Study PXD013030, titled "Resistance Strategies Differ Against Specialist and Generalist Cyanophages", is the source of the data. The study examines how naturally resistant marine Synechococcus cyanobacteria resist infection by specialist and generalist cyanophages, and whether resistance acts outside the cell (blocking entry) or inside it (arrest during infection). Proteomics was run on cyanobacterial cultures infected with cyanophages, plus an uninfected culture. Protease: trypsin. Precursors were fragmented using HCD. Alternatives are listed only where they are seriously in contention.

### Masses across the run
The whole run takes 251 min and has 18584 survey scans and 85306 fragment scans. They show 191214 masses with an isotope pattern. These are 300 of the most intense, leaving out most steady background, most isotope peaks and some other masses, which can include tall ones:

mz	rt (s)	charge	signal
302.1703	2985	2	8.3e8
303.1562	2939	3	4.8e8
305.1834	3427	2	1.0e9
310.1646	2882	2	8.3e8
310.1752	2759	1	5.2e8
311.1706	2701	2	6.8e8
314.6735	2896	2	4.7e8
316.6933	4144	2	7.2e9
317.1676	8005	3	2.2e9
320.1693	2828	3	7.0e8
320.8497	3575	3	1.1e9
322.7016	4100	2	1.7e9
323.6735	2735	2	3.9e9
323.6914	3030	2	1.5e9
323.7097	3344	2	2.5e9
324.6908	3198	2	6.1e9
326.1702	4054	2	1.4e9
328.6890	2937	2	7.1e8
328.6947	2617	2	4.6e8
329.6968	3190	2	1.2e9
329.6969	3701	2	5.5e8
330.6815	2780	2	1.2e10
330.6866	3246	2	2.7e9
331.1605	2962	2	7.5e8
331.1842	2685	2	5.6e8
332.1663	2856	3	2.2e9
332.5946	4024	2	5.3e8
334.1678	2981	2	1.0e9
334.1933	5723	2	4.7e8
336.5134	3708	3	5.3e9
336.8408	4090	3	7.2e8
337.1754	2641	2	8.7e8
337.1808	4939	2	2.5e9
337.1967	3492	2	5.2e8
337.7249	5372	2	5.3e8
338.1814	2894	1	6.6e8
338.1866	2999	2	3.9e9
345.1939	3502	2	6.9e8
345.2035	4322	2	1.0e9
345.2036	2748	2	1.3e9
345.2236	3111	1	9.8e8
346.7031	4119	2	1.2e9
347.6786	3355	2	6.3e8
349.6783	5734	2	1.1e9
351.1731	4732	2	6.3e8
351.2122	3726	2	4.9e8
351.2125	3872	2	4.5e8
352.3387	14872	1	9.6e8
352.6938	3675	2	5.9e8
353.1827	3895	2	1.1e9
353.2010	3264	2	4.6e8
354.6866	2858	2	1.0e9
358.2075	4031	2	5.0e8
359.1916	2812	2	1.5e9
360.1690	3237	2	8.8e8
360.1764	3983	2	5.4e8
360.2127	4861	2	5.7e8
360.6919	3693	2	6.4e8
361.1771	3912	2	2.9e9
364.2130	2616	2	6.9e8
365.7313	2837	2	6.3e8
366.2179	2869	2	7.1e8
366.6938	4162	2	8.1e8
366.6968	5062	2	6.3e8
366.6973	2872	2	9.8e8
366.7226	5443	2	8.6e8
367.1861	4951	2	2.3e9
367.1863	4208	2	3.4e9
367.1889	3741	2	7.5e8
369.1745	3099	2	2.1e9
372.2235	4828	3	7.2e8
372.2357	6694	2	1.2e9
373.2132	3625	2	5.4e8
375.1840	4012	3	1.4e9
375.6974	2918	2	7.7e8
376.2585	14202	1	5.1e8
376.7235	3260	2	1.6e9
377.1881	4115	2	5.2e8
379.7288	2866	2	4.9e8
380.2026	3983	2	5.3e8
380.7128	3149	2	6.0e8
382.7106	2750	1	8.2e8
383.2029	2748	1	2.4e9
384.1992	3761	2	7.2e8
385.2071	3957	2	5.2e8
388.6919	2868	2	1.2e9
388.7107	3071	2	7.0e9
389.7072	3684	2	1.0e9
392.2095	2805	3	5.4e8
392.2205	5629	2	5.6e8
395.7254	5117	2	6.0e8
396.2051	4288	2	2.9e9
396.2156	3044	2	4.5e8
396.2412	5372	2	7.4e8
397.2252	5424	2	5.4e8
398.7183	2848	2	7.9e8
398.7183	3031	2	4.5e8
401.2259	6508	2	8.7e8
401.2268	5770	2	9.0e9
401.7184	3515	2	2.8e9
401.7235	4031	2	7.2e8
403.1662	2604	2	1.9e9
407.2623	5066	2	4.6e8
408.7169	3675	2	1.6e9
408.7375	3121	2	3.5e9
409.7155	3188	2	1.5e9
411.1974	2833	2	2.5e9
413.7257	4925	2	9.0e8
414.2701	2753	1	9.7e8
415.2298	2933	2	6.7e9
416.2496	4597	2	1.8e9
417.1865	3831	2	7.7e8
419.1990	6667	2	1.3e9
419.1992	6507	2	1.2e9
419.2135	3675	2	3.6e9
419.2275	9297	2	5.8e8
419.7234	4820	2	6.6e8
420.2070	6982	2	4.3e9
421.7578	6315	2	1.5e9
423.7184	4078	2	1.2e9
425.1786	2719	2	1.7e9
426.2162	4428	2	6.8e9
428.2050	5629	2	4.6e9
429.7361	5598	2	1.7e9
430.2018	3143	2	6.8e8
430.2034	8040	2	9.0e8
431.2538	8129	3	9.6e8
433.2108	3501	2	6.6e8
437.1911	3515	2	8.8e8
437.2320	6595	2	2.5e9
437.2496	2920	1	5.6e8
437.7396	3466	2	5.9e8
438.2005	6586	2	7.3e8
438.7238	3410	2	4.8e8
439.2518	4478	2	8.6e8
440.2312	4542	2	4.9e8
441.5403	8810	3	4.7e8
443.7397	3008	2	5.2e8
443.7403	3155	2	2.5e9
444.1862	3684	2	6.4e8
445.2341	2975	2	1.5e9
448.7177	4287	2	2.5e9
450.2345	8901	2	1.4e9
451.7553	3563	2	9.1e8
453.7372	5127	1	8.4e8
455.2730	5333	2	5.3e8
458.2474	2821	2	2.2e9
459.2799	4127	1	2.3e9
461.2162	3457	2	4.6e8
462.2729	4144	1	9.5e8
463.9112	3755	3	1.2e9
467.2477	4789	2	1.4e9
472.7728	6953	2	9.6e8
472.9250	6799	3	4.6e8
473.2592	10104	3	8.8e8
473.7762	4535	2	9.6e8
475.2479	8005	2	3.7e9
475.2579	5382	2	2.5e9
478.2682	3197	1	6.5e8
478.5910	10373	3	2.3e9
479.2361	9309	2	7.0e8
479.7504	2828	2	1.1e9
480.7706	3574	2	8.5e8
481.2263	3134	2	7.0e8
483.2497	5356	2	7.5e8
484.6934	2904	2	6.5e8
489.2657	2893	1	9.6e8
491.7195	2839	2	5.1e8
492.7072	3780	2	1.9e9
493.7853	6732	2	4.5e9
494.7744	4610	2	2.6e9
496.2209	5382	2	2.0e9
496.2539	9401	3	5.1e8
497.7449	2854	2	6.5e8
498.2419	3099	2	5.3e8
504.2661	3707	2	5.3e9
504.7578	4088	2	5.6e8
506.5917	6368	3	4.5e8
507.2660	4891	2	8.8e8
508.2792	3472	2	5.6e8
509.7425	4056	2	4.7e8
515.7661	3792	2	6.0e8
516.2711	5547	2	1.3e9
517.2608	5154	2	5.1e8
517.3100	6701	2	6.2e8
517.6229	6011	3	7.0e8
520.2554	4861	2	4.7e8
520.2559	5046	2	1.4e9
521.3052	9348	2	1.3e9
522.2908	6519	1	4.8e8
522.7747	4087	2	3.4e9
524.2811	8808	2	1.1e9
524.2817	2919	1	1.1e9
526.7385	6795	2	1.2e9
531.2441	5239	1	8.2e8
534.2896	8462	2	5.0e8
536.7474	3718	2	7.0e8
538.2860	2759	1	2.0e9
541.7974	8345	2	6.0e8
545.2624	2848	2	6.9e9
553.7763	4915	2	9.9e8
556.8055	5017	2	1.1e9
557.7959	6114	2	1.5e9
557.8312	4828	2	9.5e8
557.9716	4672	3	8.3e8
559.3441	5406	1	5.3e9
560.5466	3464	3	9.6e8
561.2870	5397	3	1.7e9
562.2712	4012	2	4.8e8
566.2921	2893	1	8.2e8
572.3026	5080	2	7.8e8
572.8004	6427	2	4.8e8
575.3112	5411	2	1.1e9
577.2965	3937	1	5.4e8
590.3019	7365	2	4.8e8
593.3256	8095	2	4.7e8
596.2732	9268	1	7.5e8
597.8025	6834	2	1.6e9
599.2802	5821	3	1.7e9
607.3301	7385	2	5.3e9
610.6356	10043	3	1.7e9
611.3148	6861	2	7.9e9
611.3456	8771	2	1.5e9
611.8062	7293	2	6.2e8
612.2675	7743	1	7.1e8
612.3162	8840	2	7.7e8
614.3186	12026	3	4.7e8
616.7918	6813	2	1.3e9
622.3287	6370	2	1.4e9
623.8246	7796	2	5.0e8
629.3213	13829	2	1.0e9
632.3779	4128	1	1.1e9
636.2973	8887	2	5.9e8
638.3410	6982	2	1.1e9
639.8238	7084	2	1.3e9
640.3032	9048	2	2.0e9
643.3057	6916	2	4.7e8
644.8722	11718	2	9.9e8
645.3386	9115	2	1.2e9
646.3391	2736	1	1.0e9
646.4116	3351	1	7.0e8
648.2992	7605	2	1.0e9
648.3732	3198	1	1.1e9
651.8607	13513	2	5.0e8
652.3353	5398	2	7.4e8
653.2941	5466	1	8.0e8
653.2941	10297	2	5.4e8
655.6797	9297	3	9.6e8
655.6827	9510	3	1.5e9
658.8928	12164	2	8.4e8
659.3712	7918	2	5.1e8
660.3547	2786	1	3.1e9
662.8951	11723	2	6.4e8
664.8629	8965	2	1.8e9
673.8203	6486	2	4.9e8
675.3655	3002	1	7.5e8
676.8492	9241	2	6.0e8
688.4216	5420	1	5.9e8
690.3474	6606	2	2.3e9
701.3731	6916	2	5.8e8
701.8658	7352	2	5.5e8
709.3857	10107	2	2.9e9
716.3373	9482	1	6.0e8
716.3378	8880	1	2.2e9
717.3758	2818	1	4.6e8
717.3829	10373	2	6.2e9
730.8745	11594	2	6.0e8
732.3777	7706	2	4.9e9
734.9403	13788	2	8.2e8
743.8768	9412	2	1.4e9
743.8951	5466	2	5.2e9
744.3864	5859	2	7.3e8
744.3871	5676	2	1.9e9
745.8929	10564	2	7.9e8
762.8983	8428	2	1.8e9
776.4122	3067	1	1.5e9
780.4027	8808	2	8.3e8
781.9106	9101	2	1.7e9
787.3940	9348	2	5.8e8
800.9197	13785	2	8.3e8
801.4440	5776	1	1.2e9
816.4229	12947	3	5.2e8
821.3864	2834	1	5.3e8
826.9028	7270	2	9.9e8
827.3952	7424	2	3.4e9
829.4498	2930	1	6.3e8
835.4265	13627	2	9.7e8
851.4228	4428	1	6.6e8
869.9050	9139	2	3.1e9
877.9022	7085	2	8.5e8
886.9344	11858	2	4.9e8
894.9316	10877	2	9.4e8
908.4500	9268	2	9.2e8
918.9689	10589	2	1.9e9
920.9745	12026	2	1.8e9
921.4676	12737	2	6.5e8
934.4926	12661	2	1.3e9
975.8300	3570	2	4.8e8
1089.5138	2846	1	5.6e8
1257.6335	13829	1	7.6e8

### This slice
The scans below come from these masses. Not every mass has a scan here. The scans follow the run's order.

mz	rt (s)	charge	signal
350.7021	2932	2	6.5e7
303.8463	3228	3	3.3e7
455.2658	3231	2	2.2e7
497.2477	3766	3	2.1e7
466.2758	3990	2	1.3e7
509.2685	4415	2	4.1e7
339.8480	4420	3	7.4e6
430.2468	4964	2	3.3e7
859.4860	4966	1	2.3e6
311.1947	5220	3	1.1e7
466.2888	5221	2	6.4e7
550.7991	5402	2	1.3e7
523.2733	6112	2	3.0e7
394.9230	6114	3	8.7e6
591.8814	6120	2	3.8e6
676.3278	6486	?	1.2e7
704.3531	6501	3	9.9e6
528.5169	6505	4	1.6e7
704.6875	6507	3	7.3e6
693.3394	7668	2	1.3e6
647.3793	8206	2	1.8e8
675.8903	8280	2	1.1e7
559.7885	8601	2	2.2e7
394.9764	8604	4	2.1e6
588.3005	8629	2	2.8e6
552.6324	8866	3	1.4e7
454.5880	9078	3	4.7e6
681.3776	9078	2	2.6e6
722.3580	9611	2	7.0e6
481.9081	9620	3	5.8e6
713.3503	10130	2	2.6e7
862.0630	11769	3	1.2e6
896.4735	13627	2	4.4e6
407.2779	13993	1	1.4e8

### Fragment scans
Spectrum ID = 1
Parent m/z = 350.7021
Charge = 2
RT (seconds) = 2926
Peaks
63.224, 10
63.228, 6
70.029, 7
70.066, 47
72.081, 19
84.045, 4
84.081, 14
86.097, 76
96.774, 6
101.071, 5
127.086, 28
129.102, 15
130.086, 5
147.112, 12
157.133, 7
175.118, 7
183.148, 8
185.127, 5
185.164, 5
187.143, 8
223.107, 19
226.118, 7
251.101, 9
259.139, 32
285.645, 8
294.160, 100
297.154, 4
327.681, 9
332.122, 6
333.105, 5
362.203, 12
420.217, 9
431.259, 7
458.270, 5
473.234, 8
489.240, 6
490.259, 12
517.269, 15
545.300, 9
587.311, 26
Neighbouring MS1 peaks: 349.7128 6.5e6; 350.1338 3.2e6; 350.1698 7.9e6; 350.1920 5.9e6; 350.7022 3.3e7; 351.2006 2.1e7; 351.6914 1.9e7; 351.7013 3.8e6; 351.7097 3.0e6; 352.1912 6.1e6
Fragment matches:
imm(P) 70.066
imm(Q-NH3) 84.045
imm(K-NH3) 84.081
imm(L/I) 86.097
imm(Q) 101.071
y1-H2O 129.102
y1-NH3 130.086
y1 147.112
a2 183.148
PQ internal 226.118
y6-NH3^2 285.645
y6^2 294.160
PQA internal 297.154
y4 362.203
y5-NH3 473.234
y5 490.259
y6 587.311
Rank 1: LPQASGK
Reliability: confident
Also possible: none in contention

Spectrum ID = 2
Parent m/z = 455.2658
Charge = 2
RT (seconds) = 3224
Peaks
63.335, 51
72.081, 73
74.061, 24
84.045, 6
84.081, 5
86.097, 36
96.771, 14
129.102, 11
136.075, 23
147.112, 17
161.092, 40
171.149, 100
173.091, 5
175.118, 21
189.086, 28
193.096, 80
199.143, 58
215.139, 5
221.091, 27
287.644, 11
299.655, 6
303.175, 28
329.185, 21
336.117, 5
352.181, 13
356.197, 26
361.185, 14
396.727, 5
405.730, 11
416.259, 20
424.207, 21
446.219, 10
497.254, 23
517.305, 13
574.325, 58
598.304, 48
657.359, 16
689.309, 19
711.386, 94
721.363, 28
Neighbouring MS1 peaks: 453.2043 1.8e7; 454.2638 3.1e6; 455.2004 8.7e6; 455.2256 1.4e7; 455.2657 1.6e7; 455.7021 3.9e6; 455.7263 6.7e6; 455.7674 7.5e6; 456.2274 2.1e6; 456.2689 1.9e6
Fragment matches:
imm(V) 72.081
imm(T) 74.061
imm(Q-NH3) 84.045
imm(L/I) 86.097
a2 171.149
y1 175.118
b2 199.143
LT internal 215.139
y5^2 299.655
y6^2 356.197
y7-H2O^2 396.727
y7^2 405.730
y4 497.254
y5 598.304
y6 711.386
Rank 1: VVLTGQHR
Reliability: confident
Also possible: none in contention
Likely also present: TSM(+15.99)GTLGAR, charge 2, m/z 455.23; its peaks: b2 189.086, y3 303.175, y4 416.259, y5 517.305, y6 574.325, y7 721.363

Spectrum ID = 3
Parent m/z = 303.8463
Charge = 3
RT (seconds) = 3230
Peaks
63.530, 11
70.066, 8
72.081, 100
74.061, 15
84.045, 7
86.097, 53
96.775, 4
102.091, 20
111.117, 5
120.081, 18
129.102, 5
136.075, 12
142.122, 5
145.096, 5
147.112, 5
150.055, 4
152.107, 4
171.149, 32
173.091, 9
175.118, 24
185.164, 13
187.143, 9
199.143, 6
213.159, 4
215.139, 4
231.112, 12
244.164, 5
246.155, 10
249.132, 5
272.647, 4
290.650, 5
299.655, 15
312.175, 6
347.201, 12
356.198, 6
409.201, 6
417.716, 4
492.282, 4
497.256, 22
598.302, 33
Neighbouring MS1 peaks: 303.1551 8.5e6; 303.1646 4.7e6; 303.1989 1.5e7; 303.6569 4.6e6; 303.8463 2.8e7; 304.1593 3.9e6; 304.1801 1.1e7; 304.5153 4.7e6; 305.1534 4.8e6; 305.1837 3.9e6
Same neutral mass as scan 2, in a different charge state and at about the same time. Shared peaks include that scan's b2, y1, y4, y5, y5^2 and y6^2.
Fragment matches:
imm(V) 72.081
imm(T) 74.061
imm(Q-NH3) 84.045
imm(L/I) 86.097
a2 171.149
y1 175.118
VL-CO internal 185.164
LT-CO internal 187.143
b2 199.143
VL internal 213.159
LT internal 215.139
y4^2 249.132
y5-H2O^2 290.650
y5^2 299.655
y2 312.175
y6^2 356.198
y4 497.256
y5 598.302
Rank 1: VVLTGQHR
Reliability: confident
Also possible: none in contention

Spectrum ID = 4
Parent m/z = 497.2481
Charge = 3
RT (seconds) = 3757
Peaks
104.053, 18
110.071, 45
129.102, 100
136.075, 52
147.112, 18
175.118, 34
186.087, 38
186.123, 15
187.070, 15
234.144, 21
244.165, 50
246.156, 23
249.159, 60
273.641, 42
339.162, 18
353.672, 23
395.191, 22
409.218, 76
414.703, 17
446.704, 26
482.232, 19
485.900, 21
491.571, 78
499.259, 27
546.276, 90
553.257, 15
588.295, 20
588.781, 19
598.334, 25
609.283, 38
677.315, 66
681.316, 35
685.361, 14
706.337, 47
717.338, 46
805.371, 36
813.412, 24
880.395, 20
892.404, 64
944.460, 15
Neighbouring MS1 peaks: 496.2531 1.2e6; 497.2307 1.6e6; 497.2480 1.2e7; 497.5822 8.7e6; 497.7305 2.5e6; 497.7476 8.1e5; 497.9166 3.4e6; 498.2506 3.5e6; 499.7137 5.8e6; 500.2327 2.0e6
Fragment matches:
imm(M) 104.053
imm(H) 110.071
imm(Y) 136.075
y1 175.118
GQ internal 186.087
b2 186.123
y2 246.156
y4^2 273.641
y5^2 339.162
y3 409.218
y7^2 446.704
b5-NH3 482.232
prec-NH3^3 491.571
b5 499.259
y4 546.276
y9^2 553.257
y10^2 588.781
b6 598.334
y5 677.315
y12^2 681.316
b7 685.361
y6 805.371
b8 813.412
y7 892.404
b9 944.460
Rank 1: KGQANVSQMHYAR
Reliability: confident
Also possible: none in contention

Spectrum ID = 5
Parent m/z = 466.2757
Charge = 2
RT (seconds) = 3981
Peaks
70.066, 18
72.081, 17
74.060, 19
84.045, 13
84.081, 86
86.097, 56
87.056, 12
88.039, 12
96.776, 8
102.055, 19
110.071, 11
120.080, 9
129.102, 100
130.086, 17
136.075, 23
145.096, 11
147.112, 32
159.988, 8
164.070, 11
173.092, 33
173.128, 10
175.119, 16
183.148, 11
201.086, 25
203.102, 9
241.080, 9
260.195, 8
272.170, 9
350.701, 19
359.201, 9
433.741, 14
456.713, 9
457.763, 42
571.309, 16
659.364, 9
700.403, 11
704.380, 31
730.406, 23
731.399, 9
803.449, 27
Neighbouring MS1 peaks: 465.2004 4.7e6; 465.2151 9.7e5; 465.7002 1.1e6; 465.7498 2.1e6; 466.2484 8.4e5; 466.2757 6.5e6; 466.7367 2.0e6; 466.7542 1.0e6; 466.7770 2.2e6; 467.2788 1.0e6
Fragment matches:
a1 74.060
imm(E-H2O) 84.045
imm(K-NH3) 84.081
imm(L/I) 86.097
imm(E) 102.055
y1-H2O 129.102
y1-NH3 130.086
y1 147.112
a2 203.102
y2 260.195
prec-NH3^2 457.763
Rank 1: TELQSLIK
Reliability: fairly confident
Also possible: none in contention

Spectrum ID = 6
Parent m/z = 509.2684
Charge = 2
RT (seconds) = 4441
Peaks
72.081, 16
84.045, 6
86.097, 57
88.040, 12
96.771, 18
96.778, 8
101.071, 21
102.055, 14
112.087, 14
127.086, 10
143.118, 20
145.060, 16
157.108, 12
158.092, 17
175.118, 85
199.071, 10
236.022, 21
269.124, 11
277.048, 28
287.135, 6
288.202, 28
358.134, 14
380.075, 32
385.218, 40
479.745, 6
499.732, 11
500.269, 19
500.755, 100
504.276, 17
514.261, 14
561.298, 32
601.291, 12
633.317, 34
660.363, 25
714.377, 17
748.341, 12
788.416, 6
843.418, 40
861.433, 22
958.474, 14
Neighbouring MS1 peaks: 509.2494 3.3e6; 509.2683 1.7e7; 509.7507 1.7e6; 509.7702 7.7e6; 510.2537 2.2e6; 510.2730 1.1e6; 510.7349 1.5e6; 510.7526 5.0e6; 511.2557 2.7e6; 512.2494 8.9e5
Fragment matches:
imm(E-H2O) 84.045
imm(L/I) 86.097
imm(D) 88.040
imm(E) 102.055
imm(R-NH3) 112.087
y1-H2O 157.108
y1-NH3 158.092
y1 175.118
y2-NH3 287.135
b3 385.218
prec-H2O^2 500.269
prec-NH3^2 500.755
y4 504.276
b4 514.261
b5 601.291
y5 633.317
b6 714.377
y6 748.341
b7 843.418
y7 861.433
Rank 1: RLDESLER
Reliability: confident
Also possible: none in contention

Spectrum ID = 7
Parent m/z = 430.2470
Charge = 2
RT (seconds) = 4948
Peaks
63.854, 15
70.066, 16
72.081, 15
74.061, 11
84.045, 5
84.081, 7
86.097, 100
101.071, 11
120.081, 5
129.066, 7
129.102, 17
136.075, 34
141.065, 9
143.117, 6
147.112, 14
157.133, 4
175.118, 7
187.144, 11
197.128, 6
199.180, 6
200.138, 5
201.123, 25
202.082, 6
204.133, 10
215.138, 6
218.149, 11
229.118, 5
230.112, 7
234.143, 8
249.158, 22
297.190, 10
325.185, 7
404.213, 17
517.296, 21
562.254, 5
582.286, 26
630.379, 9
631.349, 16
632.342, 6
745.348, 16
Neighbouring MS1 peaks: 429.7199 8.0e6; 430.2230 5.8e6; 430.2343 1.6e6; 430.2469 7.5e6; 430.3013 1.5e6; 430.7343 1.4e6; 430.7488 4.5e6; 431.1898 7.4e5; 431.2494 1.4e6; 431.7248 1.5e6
Fragment matches:
imm(T) 74.061
imm(E-H2O) 84.045
imm(K-NH3) 84.081
imm(L/I) 86.097
a2 101.071
b2 129.066
y1-H2O 129.102
y1 147.112
TL-CO internal 187.144
TL-H2O internal 197.128
y2-H2O 200.138
y2-NH3 201.123
TL internal 215.138
y2 218.149
b3 230.112
b4-H2O 325.185
y4 404.213
y5 517.296
y6 630.379
Rank 1: GATLIGEAK
Reliability: confident
Also possible: none in contention

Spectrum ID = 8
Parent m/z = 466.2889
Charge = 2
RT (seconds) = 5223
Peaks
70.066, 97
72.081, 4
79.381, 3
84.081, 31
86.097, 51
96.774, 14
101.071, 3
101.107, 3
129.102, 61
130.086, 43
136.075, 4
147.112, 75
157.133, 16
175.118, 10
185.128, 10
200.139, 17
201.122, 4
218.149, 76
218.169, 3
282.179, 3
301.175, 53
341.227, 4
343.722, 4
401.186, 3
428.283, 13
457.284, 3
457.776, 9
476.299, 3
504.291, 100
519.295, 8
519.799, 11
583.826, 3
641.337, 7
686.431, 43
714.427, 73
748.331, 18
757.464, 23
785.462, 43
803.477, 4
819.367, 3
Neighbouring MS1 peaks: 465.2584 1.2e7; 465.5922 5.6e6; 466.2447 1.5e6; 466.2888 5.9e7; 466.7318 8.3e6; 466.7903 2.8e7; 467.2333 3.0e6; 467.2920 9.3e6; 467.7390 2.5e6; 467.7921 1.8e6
Fragment matches:
imm(P) 70.066
imm(K-NH3) 84.081
imm(L/I) 86.097
imm(K) 101.107
y1-H2O 129.102
y1-NH3 130.086
imm(Y) 136.075
y1 147.112
LA-CO internal 157.133
LA internal 185.128
y2-H2O 200.139
y2-NH3 201.122
y2 218.149
PIA internal 282.179
b5^2 301.175
b3 341.227
y4 428.283
prec-H2O^2 457.284
prec-NH3^2 457.776
a4 476.299
b4 504.291
a6 686.431
b6 714.427
a7 757.464
b7 785.462
Rank 1: RLAYPIAK
Reliability: confident
Also possible: none in contention

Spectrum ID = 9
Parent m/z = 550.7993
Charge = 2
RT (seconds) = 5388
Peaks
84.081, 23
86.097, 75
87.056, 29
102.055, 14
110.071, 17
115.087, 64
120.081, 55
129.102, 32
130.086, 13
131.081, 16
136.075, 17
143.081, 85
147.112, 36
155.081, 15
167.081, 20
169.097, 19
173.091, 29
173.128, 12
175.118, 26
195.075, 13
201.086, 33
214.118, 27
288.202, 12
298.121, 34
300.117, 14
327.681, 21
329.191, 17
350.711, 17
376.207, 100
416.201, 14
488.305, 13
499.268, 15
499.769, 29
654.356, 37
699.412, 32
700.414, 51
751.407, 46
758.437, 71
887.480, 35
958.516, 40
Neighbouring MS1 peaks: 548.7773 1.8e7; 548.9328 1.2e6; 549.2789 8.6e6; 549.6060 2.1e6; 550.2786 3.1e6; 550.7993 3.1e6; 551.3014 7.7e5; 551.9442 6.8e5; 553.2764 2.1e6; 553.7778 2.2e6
Fragment matches:
imm(K-NH3) 84.081
imm(L/I) 86.097
imm(N) 87.056
imm(E) 102.055
a2 115.087
y1-H2O 129.102
y1-NH3 130.086
b2 143.081
y1 147.112
b3 214.118
y4 488.305
y7 758.437
y8 887.480
y9 958.516
Rank 1: AAAEGNVELVK
Reliability: confident
Also possible: none in contention

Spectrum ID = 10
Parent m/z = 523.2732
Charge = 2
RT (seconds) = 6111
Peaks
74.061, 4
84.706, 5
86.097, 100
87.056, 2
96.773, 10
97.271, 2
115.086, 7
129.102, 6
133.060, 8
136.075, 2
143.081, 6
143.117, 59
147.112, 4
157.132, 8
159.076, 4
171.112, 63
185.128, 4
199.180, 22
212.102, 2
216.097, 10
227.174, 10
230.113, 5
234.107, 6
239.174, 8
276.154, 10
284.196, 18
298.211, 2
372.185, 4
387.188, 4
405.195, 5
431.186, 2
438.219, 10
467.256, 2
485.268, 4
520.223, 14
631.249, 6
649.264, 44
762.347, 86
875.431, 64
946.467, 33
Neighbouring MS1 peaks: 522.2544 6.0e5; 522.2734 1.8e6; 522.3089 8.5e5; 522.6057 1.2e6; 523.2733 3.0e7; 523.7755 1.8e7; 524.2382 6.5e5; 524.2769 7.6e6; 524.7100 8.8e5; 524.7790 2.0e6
Fragment matches:
imm(L/I) 86.097
y1-H2O 129.102
a2 143.117
y1 147.112
AI-CO internal 157.132
b2 171.112
AI internal 185.128
IL-CO internal 199.180
IL internal 227.174
y2 276.154
b3 284.196
AIL internal 298.211
y3-H2O 387.188
y3 405.195
y7^2 438.219
y4 520.223
y5-H2O 631.249
y5 649.264
y6 762.347
y7 875.431
y8 946.467
Rank 1: VAILEDEEK
Reliability: confident
Also possible: none in contention

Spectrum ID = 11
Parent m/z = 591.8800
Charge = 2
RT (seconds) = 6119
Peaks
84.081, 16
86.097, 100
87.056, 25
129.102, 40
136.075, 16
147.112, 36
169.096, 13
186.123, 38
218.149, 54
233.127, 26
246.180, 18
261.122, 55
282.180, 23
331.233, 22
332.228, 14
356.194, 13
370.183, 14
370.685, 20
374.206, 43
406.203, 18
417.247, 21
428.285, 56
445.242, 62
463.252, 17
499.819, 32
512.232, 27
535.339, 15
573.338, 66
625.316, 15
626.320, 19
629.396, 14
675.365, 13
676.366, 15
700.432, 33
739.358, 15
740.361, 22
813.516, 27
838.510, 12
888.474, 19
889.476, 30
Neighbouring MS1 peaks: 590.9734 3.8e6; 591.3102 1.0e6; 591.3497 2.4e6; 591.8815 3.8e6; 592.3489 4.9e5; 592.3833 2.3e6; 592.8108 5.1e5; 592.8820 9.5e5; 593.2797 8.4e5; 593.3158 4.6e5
Fragment matches:
imm(K-NH3) 84.081
imm(L/I) 86.097
y1-H2O 129.102
y1 147.112
y2 246.180
y10^2 499.819
y11^2 535.339
y7 629.396
y8 700.432
y9 813.516
b9 838.510
Rank 1: LAK(+57.02)LAGGVAVVK
Reliability: fairly confident
Also possible: none in contention

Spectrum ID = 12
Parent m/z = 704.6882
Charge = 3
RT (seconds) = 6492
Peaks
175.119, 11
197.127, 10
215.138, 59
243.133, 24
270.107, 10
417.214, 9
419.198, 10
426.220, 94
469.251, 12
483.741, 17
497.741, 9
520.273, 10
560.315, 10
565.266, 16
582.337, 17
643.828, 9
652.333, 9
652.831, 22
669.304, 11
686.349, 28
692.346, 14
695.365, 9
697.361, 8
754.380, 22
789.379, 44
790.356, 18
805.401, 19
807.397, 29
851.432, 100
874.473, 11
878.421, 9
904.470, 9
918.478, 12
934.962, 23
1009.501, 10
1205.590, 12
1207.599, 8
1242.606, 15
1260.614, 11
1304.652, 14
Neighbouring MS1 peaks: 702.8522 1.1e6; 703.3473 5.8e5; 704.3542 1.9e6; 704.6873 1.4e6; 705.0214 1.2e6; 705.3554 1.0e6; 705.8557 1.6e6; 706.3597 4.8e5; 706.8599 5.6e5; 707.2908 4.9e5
Fragment matches:
a2 215.138
b2 243.133
PGD internal 270.107
y9-H2O^2 417.214
y9^2 426.220
y5 469.251
y6 582.337
y14-H2O^2 643.828
y14^2 652.831
y7 697.361
y8 754.380
b7-H2O 789.379
b7 807.397
y9 851.432
y18^2 878.421
y19^2 934.962
y11 1009.501
y13 1207.599
b12-H2O 1242.606
b12 1260.614
y14 1304.652
Rank 1: EILEAHNPPTGTPGDLGAGHK via the M+1 peak
Reliability: confident
Also possible: none in contention

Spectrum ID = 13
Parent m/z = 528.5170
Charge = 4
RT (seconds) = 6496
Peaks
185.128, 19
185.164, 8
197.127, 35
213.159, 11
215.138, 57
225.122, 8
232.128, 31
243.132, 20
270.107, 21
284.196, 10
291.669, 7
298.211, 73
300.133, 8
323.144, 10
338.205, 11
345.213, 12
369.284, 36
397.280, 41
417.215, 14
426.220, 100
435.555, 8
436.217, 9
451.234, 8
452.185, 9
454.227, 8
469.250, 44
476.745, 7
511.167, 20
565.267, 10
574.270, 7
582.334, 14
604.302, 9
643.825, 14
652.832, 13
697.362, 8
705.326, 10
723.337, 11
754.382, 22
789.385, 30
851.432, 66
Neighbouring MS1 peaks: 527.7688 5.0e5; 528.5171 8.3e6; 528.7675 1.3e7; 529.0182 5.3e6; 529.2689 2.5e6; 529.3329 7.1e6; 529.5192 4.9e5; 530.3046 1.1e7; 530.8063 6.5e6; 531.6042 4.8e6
Fragment matches:
a2 215.138
b2-H2O 225.122
b2 243.132
PGD internal 270.107
y6^2 291.669
AHN internal 323.144
b3-H2O 338.205
y9-H2O^2 417.215
y9^2 426.220
y14^3 435.555
EAHN internal 452.185
PPTGT internal 454.227
y5 469.250
y10^2 476.745
y6 582.334
y13^2 604.302
y14-H2O^2 643.825
y14^2 652.832
y7 697.362
y8 754.382
b7-H2O 789.385
y9 851.432
Rank 1: EILEAHNPPTGTPGDLGAGHK
Reliability: fairly confident
Also possible: none in contention

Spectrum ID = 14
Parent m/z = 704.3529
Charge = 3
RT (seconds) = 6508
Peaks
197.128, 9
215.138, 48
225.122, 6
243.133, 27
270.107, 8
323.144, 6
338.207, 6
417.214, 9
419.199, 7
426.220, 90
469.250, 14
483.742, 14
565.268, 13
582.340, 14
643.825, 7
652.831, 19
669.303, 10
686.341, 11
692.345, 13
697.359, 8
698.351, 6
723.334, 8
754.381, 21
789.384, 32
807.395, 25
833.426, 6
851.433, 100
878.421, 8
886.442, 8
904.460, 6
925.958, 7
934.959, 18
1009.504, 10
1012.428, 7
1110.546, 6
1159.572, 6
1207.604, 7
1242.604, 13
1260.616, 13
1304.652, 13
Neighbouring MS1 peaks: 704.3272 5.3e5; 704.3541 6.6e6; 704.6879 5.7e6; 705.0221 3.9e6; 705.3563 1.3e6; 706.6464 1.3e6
Same neutral mass as scan 13, at another charge and at about the same time. The peaks in common include scan 13's b2, y5, y7, y8, y9, y9^2 and y14^2.
Fragment matches:
a2 215.138
b2-H2O 225.122
b2 243.133
PGD internal 270.107
AHN internal 323.144
b3-H2O 338.207
y9-H2O^2 417.214
y9^2 426.220
y5 469.250
y14-H2O^2 643.825
y14^2 652.831
y7 697.359
prec-H2O^3 698.351
y8 754.381
b7-H2O 789.384
b7 807.395
y9-H2O 833.426
y9 851.433
y18^2 878.421
b8-H2O 886.442
y19-H2O^2 925.958
y19^2 934.959
y11 1009.504
y12 1110.546
b11 1159.572
y13 1207.604
b12-H2O 1242.604
b12 1260.616
y14 1304.652
Rank 1: EILEAHNPPTGTPGDLGAGHK
Reliability: confident
Also possible: none in contention

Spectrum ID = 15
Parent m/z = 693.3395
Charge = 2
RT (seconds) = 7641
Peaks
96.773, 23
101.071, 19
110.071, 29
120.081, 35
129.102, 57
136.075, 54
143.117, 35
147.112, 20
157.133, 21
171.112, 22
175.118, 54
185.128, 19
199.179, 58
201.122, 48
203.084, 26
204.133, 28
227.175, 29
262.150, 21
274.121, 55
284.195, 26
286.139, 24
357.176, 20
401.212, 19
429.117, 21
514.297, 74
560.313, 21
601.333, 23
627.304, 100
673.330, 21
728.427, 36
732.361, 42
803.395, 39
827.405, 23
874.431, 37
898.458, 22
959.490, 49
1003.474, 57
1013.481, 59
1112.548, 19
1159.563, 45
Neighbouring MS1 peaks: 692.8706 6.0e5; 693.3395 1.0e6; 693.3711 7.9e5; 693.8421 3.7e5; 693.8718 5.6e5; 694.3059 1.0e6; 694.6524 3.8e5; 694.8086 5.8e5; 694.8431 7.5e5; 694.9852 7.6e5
Fragment matches:
y1 175.118
b2 203.084
b3 274.121
AVD internal 286.139
AAVD internal 357.176
y3 401.212
y5 627.304
y8 898.458
y9 1013.481
y10 1112.548
Rank 1: MAAVDASIPEPER
Reliability: confident
Also possible: none in contention

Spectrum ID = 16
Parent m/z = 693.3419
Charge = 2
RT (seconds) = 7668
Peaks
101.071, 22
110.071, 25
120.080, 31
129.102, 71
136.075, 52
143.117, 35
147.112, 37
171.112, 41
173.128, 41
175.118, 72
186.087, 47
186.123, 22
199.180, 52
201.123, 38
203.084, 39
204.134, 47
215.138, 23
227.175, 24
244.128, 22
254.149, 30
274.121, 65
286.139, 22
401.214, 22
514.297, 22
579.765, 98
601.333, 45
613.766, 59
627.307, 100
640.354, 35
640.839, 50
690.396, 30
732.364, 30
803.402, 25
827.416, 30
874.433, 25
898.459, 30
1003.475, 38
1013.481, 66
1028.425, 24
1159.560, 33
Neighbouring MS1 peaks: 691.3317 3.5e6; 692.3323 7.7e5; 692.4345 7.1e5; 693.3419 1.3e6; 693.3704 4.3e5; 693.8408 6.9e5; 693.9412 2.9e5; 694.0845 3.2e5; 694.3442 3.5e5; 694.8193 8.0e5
Same precursor as scan 15 and at about the same time. Shared peaks include that scan's b2, b3, y1, y3, y5, y8 and y9.
Fragment matches:
y1 175.118
b2 203.084
b3 274.121
AVD internal 286.139
y3 401.214
y5 627.307
y7 827.416
y8 898.459
y9 1013.481
Rank 1: MAAVDASIPEPER
Reliability: confident
Also possible: none in contention

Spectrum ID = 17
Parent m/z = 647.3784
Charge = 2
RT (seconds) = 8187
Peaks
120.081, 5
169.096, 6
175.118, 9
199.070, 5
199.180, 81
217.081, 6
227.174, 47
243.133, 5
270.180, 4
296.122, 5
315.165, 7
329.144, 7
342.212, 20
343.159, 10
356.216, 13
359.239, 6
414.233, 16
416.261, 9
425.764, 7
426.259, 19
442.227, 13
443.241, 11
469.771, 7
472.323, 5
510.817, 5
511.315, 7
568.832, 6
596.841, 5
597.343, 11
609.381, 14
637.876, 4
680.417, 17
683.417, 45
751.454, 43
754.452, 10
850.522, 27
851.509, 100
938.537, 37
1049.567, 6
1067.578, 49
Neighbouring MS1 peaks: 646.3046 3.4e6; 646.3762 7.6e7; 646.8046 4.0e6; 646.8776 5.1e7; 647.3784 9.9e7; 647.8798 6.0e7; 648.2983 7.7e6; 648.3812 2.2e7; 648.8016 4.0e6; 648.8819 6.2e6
Fragment matches:
PA internal 169.096
y1 175.118
ES-H2O internal 199.070
a2 199.180
ES internal 217.081
b2 227.174
IE internal 243.133
y6^2 342.212
b3 356.216
y3 416.261
y8^2 426.259
b4 443.241
y9^2 469.771
y6 683.417
y7 754.452
y8 851.509
y9 938.537
y10-H2O 1049.567
y10 1067.578
Rank 1: LIESPAPGIIQR
Reliability: confident
Also possible: none in contention

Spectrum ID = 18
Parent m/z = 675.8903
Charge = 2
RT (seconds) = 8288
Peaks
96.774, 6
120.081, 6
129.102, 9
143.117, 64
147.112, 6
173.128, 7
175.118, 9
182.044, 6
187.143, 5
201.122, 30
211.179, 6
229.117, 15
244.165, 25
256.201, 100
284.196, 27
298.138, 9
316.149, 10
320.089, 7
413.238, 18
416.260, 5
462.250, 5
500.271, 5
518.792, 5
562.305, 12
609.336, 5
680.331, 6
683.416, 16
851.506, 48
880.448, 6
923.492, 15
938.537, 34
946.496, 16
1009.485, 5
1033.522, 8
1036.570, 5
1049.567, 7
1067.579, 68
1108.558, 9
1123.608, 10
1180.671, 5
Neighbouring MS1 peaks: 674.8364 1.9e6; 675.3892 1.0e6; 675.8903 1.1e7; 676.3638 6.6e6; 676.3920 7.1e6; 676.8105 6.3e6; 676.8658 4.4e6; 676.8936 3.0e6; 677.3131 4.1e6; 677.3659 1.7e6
Relative to scan 17, the neutral mass is about 57.02 Da heavier. Shared peaks include that scan's y1, y3, y6, y8, y9 and y10. Shifted by that mass: scan 17's b2 to 284.196, b3 to 413.238, b4 to 500.271.
Fragment matches:
a1 143.117
y1 175.118
a2 256.201
b2 284.196
b3 413.238
y3 416.260
b4 500.271
y6 683.416
y8 851.506
y9 938.537
y10-H2O 1049.567
y10 1067.579
y11 1180.671
Rank 1: (+57.02)-LIESPAPGIIQR
Reliability: leaning
Also possible: none in contention

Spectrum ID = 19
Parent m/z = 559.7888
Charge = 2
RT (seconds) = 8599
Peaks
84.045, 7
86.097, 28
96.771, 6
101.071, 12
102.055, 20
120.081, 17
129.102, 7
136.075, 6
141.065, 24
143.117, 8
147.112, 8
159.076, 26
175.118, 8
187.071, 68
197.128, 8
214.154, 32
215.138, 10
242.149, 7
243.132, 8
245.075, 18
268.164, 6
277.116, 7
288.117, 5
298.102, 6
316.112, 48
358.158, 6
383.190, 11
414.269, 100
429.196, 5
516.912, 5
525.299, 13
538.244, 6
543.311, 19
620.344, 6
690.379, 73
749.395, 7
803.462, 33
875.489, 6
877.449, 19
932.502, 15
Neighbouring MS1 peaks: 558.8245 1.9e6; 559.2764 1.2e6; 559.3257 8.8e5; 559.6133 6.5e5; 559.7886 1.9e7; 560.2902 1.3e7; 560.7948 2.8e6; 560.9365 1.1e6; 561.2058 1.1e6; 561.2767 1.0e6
Fragment matches:
imm(E-H2O) 84.045
imm(L/I) 86.097
imm(E) 102.055
imm(F) 120.081
y1-H2O 129.102
y1 147.112
a2 159.076
b2 187.071
EL-CO internal 215.138
EL internal 243.132
DE internal 245.075
PGI internal 268.164
FE internal 277.116
a3 288.117
b3-H2O 298.102
b3 316.112
DEL internal 358.158
y4 414.269
b4 429.196
y5-H2O 525.299
y5 543.311
y6 690.379
y7 803.462
y8 932.502
Rank 1: ADELFEPGIK
Reliability: confident
Also possible: none in contention

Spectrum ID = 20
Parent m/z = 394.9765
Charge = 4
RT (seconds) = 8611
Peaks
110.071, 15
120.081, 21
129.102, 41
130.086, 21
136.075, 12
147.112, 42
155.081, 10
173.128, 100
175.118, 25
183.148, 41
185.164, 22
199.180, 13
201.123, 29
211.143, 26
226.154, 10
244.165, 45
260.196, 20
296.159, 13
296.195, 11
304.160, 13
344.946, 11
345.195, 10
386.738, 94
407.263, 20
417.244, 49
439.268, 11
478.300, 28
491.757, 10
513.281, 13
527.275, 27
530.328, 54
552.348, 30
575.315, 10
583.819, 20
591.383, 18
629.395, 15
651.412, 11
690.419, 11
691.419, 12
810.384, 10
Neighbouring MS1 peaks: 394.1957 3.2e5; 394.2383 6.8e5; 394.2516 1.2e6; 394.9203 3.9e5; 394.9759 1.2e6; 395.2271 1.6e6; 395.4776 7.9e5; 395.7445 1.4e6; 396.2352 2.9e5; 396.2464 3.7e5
Fragment matches:
imm(H) 110.071
y1-H2O 129.102
y1-NH3 130.086
imm(Y) 136.075
y1 147.112
a2 173.128
b2 201.123
y2-H2O 226.154
y2 244.165
y12^4 344.946
y12^4 iso1 345.195
y8^2 491.757
y9^2 527.275
y10^2 583.819
Rank 1: SIPLIASYHTHLPK
Reliability: fairly confident
Also possible: none in contention

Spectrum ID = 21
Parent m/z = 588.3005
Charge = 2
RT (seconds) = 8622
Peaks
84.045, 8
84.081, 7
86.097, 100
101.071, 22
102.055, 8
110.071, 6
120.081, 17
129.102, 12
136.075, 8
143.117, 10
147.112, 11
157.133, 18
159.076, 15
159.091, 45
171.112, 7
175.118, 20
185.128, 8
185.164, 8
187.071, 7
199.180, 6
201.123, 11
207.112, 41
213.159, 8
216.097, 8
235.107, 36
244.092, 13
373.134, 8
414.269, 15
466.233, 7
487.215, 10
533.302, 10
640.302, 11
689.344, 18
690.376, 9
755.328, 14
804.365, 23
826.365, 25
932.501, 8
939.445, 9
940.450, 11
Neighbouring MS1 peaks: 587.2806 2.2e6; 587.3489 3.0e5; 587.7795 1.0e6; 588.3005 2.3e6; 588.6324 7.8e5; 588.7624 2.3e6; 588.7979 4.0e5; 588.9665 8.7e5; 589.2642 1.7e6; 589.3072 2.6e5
Fragment matches:
imm(E-H2O) 84.045
imm(K-NH3) 84.081
imm(L/I) 86.097
a1 101.071
imm(E) 102.055
imm(F) 120.081
y1-H2O 129.102
y1 147.112
a2 216.097
b2 244.092
b3 373.134
y4 414.269
y6 690.376
y8 932.501
Rank 1: (+57.02)-ADELFEPGIK
Reliability: tentative
Also possible: AD(+57.02)ELFEPGIK [doubtful]
Positional isomers that this scan does not fully resolve.

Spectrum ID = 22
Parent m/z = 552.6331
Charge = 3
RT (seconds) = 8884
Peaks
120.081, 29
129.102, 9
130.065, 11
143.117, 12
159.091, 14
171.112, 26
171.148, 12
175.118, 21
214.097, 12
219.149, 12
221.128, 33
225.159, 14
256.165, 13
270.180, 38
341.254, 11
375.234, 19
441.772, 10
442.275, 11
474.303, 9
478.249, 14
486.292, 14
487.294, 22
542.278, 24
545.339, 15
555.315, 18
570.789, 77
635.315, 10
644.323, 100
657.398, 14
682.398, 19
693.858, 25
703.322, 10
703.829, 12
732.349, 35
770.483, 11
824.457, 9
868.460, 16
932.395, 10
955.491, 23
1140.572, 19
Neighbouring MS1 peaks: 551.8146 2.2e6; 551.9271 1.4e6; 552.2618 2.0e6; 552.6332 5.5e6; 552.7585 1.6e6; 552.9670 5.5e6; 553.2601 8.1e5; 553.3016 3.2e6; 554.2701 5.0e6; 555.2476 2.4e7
Fragment matches:
imm(F) 120.081
a2 143.117
b2 171.112
y1 175.118
GVV internal 256.165
b3 270.180
y3 375.234
y4 474.303
y9^2 478.249
y11^2 542.278
y5 545.339
y12^2 570.789
y13-H2O^2 635.315
y13^2 644.323
y6 682.398
y14^2 693.858
y8 868.460
y9 955.491
y12 1140.572
Rank 1: IGVVFGGASGEHAVSIR
Reliability: confident
Also possible: none in contention

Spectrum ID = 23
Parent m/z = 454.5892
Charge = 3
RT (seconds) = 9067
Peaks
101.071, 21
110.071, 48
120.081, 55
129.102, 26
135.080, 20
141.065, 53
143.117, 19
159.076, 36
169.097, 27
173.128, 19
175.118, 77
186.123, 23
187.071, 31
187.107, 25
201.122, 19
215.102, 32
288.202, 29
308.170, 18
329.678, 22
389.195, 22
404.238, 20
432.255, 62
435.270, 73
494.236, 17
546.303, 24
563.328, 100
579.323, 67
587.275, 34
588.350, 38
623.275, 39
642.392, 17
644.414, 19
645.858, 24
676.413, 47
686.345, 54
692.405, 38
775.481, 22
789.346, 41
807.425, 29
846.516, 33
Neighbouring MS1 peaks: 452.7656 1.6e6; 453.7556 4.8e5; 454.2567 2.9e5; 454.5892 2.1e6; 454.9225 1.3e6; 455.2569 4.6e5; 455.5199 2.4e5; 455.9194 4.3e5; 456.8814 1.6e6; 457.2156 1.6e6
Fragment matches:
imm(Q) 101.071
imm(F) 120.081
a2 159.076
y1 175.118
b2 187.071
y2 288.202
y3 435.270
y4-NH3 546.303
y4 563.328
b6 587.275
y10^2 588.350
y11^2 645.858
y5 676.413
b7 686.345
y6 775.481
y7 846.516
Rank 1: ADGSK(+57.02)AVIQFLR
Reliability: leaning
Also possible: none in contention

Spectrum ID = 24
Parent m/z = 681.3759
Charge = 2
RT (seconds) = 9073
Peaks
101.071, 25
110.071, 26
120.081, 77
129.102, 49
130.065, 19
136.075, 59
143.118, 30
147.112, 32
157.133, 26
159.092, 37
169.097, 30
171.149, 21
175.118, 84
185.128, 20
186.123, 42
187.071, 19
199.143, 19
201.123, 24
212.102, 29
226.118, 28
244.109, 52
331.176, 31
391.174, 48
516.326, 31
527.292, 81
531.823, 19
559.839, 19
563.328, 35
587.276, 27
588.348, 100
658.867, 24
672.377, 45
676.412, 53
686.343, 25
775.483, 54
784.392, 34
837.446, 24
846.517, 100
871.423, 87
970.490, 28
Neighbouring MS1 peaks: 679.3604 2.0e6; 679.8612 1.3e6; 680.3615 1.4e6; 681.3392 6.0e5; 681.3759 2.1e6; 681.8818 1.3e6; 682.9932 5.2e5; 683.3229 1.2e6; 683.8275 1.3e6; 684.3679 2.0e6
Fragment matches:
imm(Q) 101.071
imm(F) 120.081
y1 175.118
b2 187.071
y8^2 516.326
y9^2 559.839
y4 563.328
b6 587.276
y10^2 588.348
prec-H2O^2 672.377
y5 676.412
b7 686.343
y6 775.483
y7 846.517
Rank 1: ADGSK(+57.02)AVIQFLR
Reliability: leaning
Also possible: none in contention

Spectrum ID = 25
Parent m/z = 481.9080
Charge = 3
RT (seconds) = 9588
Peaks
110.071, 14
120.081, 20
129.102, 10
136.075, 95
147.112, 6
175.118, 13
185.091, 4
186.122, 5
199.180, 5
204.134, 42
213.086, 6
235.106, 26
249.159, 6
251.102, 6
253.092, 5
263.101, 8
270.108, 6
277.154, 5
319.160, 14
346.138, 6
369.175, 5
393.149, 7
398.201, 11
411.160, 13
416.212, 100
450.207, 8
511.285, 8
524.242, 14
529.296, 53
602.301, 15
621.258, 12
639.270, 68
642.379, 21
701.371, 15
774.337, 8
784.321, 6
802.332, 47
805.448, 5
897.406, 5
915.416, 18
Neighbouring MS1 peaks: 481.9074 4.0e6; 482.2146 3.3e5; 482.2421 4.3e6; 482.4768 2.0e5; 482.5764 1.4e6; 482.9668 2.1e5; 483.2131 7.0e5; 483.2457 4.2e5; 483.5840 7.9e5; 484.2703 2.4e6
Fragment matches:
imm(H) 110.071
y1-H2O 129.102
imm(Y) 136.075
y1 147.112
PD-CO internal 185.091
y2-H2O 186.122
y2 204.134
PD internal 213.086
YL-CO internal 249.159
b2 253.092
PDG internal 270.108
YL internal 277.154
y3 319.160
b4-H2O 393.149
y4-H2O 398.201
b4 411.160
y4 416.212
y5-H2O 511.285
b5 524.242
y5 529.296
b6-H2O 621.258
b6 639.270
y6 642.379
a7 774.337
b7-H2O 784.321
b7 802.332
y7 805.448
b8-H2O 897.406
b8 915.416
Rank 1: HN(+0.98)GTLDYLLPDGK
Reliability: confident
Also possible: none in contention

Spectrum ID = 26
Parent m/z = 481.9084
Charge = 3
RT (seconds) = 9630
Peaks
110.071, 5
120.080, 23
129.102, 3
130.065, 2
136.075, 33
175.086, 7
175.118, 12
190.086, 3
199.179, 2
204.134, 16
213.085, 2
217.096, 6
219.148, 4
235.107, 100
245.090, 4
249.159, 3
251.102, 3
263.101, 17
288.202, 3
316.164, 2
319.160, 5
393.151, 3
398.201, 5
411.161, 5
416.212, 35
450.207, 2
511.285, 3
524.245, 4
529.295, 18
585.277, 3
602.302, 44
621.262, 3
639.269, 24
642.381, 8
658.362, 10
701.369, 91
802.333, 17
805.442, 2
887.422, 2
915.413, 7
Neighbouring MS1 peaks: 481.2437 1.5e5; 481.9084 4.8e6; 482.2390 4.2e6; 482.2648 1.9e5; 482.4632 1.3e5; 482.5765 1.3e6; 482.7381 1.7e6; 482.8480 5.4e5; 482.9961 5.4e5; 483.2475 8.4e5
The same precursor as scan 25. Recurring here: scan 25's b7, b8, y2, y3, y4, y5, y6 and y7.
Fragment matches:
imm(H) 110.071
y1-H2O 129.102
imm(Y) 136.075
y2 204.134
y3 319.160
b4-H2O 393.151
y4-H2O 398.201
b4 411.161
y4 416.212
y5-H2O 511.285
b5 524.245
y5 529.295
b6-H2O 621.262
b6 639.269
y6 642.381
b7 802.333
y7 805.442
a8 887.422
b8 915.413
Rank 1: HN(+0.98)GTLDYLLPDGK
Reliability: fairly confident
Also possible: none in contention

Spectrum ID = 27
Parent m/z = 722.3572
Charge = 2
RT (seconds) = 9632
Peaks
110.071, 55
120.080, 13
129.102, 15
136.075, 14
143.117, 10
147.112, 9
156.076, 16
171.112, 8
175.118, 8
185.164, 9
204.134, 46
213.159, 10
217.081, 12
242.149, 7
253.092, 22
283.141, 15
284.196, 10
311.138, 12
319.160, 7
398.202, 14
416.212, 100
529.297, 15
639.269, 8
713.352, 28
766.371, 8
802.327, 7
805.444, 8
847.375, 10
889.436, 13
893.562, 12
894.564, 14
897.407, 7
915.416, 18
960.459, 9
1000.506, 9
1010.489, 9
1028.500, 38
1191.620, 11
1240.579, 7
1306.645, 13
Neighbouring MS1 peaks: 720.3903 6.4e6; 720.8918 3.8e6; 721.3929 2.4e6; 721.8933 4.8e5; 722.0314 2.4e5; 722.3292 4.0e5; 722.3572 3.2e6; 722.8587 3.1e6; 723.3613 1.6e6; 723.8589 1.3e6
Same neutral mass as scan 25, at another charge. Recurring here: scan 25's b7, b8, y1, y2, y3, y4, y5 and y7.
Fragment matches:
imm(H) 110.071
y1-H2O 129.102
imm(Y) 136.075
y1 147.112
y2 204.134
b2 253.092
b6-H2O^2 311.138
y3 319.160
y4-H2O 398.202
y4 416.212
y5 529.297
b6 639.269
prec-H2O^2 713.352
b7 802.327
y7 805.444
b8-H2O 897.407
b8 915.416
a9 1000.506
b9-H2O 1010.489
b9 1028.500
y11 1191.620
b11 1240.579
y12 1306.645
Rank 1: HN(+0.98)GTLDYLLPDGK
Reliability: confident
Also possible: none in contention

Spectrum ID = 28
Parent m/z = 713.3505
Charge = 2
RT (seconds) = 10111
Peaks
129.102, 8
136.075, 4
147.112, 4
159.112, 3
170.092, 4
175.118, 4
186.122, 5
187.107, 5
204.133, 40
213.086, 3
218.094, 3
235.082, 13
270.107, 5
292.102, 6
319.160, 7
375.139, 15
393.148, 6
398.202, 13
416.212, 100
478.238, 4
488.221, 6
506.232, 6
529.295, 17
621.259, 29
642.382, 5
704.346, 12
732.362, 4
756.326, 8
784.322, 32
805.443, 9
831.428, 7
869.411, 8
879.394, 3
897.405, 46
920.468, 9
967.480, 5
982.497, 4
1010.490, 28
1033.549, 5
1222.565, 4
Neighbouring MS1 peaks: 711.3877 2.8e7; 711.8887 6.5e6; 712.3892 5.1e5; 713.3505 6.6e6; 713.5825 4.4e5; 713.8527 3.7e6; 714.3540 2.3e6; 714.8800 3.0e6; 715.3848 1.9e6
Against scan 27, the neutral mass is about 18.01 Da lighter. Recurring here: that scan's y1, y2, y3, y4, y5 and y7. Moved by the same mass: scan 27's b2 to 235.082, b6 to 621.259, b7 to 784.322, b8 to 897.405, b9 to 1010.490.
Fragment matches:
y1-H2O 129.102
imm(Y) 136.075
y1 147.112
y2-H2O 186.122
y2-NH3 187.107
y2 204.133
PD internal 213.086
b2 235.082
PDG internal 270.107
b3 292.102
y3 319.160
b4-H2O 375.139
b4 393.148
y4-H2O 398.202
y4 416.212
a5 478.238
b5-H2O 488.221
b5 506.232
y5 529.295
b6 621.259
y6 642.382
prec-H2O^2 704.346
a7 756.326
b7 784.322
y7 805.443
a8 869.411
b8-H2O 879.394
b8 897.405
y8 920.468
a9 982.497
b9 1010.490
y9 1033.549
b11 1222.565
Rank 1: HN(-17.03)GTLDYLLPDGK
Reliability: leaning
Also possible: none in contention

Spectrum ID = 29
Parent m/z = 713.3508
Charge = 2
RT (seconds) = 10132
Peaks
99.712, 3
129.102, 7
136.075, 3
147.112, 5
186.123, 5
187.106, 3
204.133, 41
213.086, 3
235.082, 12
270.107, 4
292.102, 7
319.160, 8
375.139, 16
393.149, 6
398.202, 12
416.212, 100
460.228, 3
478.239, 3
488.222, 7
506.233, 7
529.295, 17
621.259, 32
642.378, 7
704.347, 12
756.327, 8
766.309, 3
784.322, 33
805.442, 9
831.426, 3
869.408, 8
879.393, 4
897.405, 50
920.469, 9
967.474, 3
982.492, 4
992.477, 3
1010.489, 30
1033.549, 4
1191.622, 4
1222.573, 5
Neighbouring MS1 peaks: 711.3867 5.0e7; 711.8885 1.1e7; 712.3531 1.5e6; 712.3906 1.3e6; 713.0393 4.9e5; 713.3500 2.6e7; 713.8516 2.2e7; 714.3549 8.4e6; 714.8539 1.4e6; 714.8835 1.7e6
Compared with scan 27, this peptide measures about 18.01 Da lighter. Recurring here: scan 27's y1, y2, y3, y4, y5, y7 and y11. Shifted by that mass: scan 27's b2 to 235.082, b6 to 621.259, b7 to 784.322, b8 to 897.405, b9 to 1010.489.
Fragment matches:
y1-H2O 129.102
imm(Y) 136.075
y1 147.112
y2-H2O 186.123
y2-NH3 187.106
y2 204.133
PD internal 213.086
b2 235.082
PDG internal 270.107
b3 292.102
y3 319.160
b4-H2O 375.139
b4 393.149
y4-H2O 398.202
y4 416.212
a5 478.239
b5-H2O 488.222
b5 506.233
y5 529.295
b6 621.259
y6 642.378
prec-H2O^2 704.347
a7 756.327
b7-H2O 766.309
b7 784.322
y7 805.442
a8 869.408
b8-H2O 879.393
b8 897.405
y8 920.469
a9 982.492
b9-H2O 992.477
b9 1010.489
y9 1033.549
y11 1191.622
b11 1222.573
Rank 1: HN(-17.03)GTLDYLLPDGK
Reliability: leaning
Also possible: none in contention

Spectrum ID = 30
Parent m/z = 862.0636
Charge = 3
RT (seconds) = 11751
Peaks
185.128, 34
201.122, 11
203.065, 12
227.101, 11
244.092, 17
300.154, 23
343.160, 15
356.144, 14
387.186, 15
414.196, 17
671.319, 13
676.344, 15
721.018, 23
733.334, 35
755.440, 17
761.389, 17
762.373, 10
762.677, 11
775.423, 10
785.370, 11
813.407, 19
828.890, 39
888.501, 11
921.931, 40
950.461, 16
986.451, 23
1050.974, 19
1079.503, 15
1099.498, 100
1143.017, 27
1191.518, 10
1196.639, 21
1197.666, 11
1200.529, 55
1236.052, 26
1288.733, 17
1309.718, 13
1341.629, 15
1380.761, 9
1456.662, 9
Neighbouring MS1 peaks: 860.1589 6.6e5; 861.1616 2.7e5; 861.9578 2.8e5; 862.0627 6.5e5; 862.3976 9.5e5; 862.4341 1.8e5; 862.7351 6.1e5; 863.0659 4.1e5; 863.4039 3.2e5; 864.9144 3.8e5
Fragment matches:
b2 185.128
b3 300.154
b15^2 828.890
y20^2 1143.017
y21-H2O^2 1191.518
y21^2 1200.529
y22^2 1236.052
Rank 1: LADTTAAELERFVC(+57.02)GANTSNEHR + a sodium ion in place of a proton (+21.982 Da) (site open)
Reliability: tentative
Also possible: none in contention

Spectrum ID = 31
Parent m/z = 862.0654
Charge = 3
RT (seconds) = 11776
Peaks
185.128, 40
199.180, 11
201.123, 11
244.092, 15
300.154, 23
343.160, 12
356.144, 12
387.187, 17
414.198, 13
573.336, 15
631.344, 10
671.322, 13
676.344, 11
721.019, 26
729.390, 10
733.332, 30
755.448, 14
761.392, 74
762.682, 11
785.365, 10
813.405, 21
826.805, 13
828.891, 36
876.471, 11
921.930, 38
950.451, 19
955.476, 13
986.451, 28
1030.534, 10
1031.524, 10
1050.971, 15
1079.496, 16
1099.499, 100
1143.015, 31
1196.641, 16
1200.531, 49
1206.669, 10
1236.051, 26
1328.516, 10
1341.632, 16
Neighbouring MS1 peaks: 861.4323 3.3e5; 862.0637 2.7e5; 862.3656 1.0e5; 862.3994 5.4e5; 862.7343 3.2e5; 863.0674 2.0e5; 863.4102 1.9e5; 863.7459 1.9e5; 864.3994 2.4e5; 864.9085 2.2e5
Fragment matches:
b2 185.128
b3 300.154
b15^2 828.891
y20^2 1143.015
y21^2 1200.531
y22^2 1236.051
Rank 1: LADTTAAELERFVC(+57.02)GANTSNEHR, carrying a sodium ion in place of a proton (+21.982 Da) at an undetermined site
Reliability: tentative
Also possible: none in contention

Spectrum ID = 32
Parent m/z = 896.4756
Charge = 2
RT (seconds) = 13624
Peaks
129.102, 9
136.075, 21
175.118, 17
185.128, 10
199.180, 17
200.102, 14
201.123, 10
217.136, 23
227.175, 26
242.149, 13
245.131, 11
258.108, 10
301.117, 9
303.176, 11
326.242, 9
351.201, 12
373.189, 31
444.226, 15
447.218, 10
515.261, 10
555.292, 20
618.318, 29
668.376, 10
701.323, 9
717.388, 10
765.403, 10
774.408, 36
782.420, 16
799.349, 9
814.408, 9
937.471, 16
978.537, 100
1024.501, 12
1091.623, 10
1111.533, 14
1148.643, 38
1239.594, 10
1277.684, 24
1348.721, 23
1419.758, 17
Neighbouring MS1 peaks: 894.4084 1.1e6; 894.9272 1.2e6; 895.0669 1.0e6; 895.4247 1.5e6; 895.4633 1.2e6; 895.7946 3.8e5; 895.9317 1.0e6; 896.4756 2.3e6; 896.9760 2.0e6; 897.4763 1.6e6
Fragment matches:
y1-H2O 129.102
QA internal 200.102
a2 217.136
LQ internal 242.149
b2 245.131
AEG internal 258.108
y3 351.201
b3 373.189
b4 444.226
b5 515.261
y5 555.292
y6 668.376
b7 701.323
y15^2 774.408
y7 782.420
b8 814.408
y9 978.537
y10 1091.623
y11 1148.643
y12 1277.684
y13 1348.721
y14 1419.758
Rank 1: MLQAAEGLPVNLGFFGK
Reliability: confident
Also possible: none in contention

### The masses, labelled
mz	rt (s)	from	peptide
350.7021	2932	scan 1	LPQASGK
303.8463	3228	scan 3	VVLTGQHR
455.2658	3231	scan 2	VVLTGQHR
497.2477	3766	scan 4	KGQANVSQMHYAR
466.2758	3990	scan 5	TELQSLIK
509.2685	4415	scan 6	RLDESLER
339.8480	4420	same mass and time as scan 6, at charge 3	RLDESLER
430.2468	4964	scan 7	GATLIGEAK
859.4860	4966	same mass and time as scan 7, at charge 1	GATLIGEAK
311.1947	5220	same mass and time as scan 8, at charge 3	RLAYPIAK
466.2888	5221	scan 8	RLAYPIAK
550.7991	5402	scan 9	AAAEGNVELVK
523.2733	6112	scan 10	VAILEDEEK
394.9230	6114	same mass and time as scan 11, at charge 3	LAK(+57.02)LAGGVAVVK
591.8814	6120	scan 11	LAK(+57.02)LAGGVAVVK
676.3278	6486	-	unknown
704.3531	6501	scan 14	EILEAHNPPTGTPGDLGAGHK
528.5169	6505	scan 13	EILEAHNPPTGTPGDLGAGHK
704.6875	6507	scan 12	EILEAHNPPTGTPGDLGAGHK via the M+1 peak
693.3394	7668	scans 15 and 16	MAAVDASIPEPER
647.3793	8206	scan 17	LIESPAPGIIQR
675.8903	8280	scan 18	(+57.02)-LIESPAPGIIQR (uncertain)
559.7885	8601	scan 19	ADELFEPGIK
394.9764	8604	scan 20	SIPLIASYHTHLPK
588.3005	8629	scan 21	(+57.02)-ADELFEPGIK (only a guess)
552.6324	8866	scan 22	IGVVFGGASGEHAVSIR
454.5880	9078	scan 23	ADGSK(+57.02)AVIQFLR (uncertain)
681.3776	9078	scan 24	ADGSK(+57.02)AVIQFLR (uncertain)
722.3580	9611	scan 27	HN(+0.98)GTLDYLLPDGK
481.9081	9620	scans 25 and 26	HN(+0.98)GTLDYLLPDGK
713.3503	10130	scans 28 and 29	HN(-17.03)GTLDYLLPDGK (uncertain)
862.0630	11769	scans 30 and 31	LADTTAAELERFVC(+57.02)GANTSNEHR with a sodium ion in place of a proton (+21.982 Da); the site is not settled (only a guess)
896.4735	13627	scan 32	MLQAAEGLPVNLGFFGK
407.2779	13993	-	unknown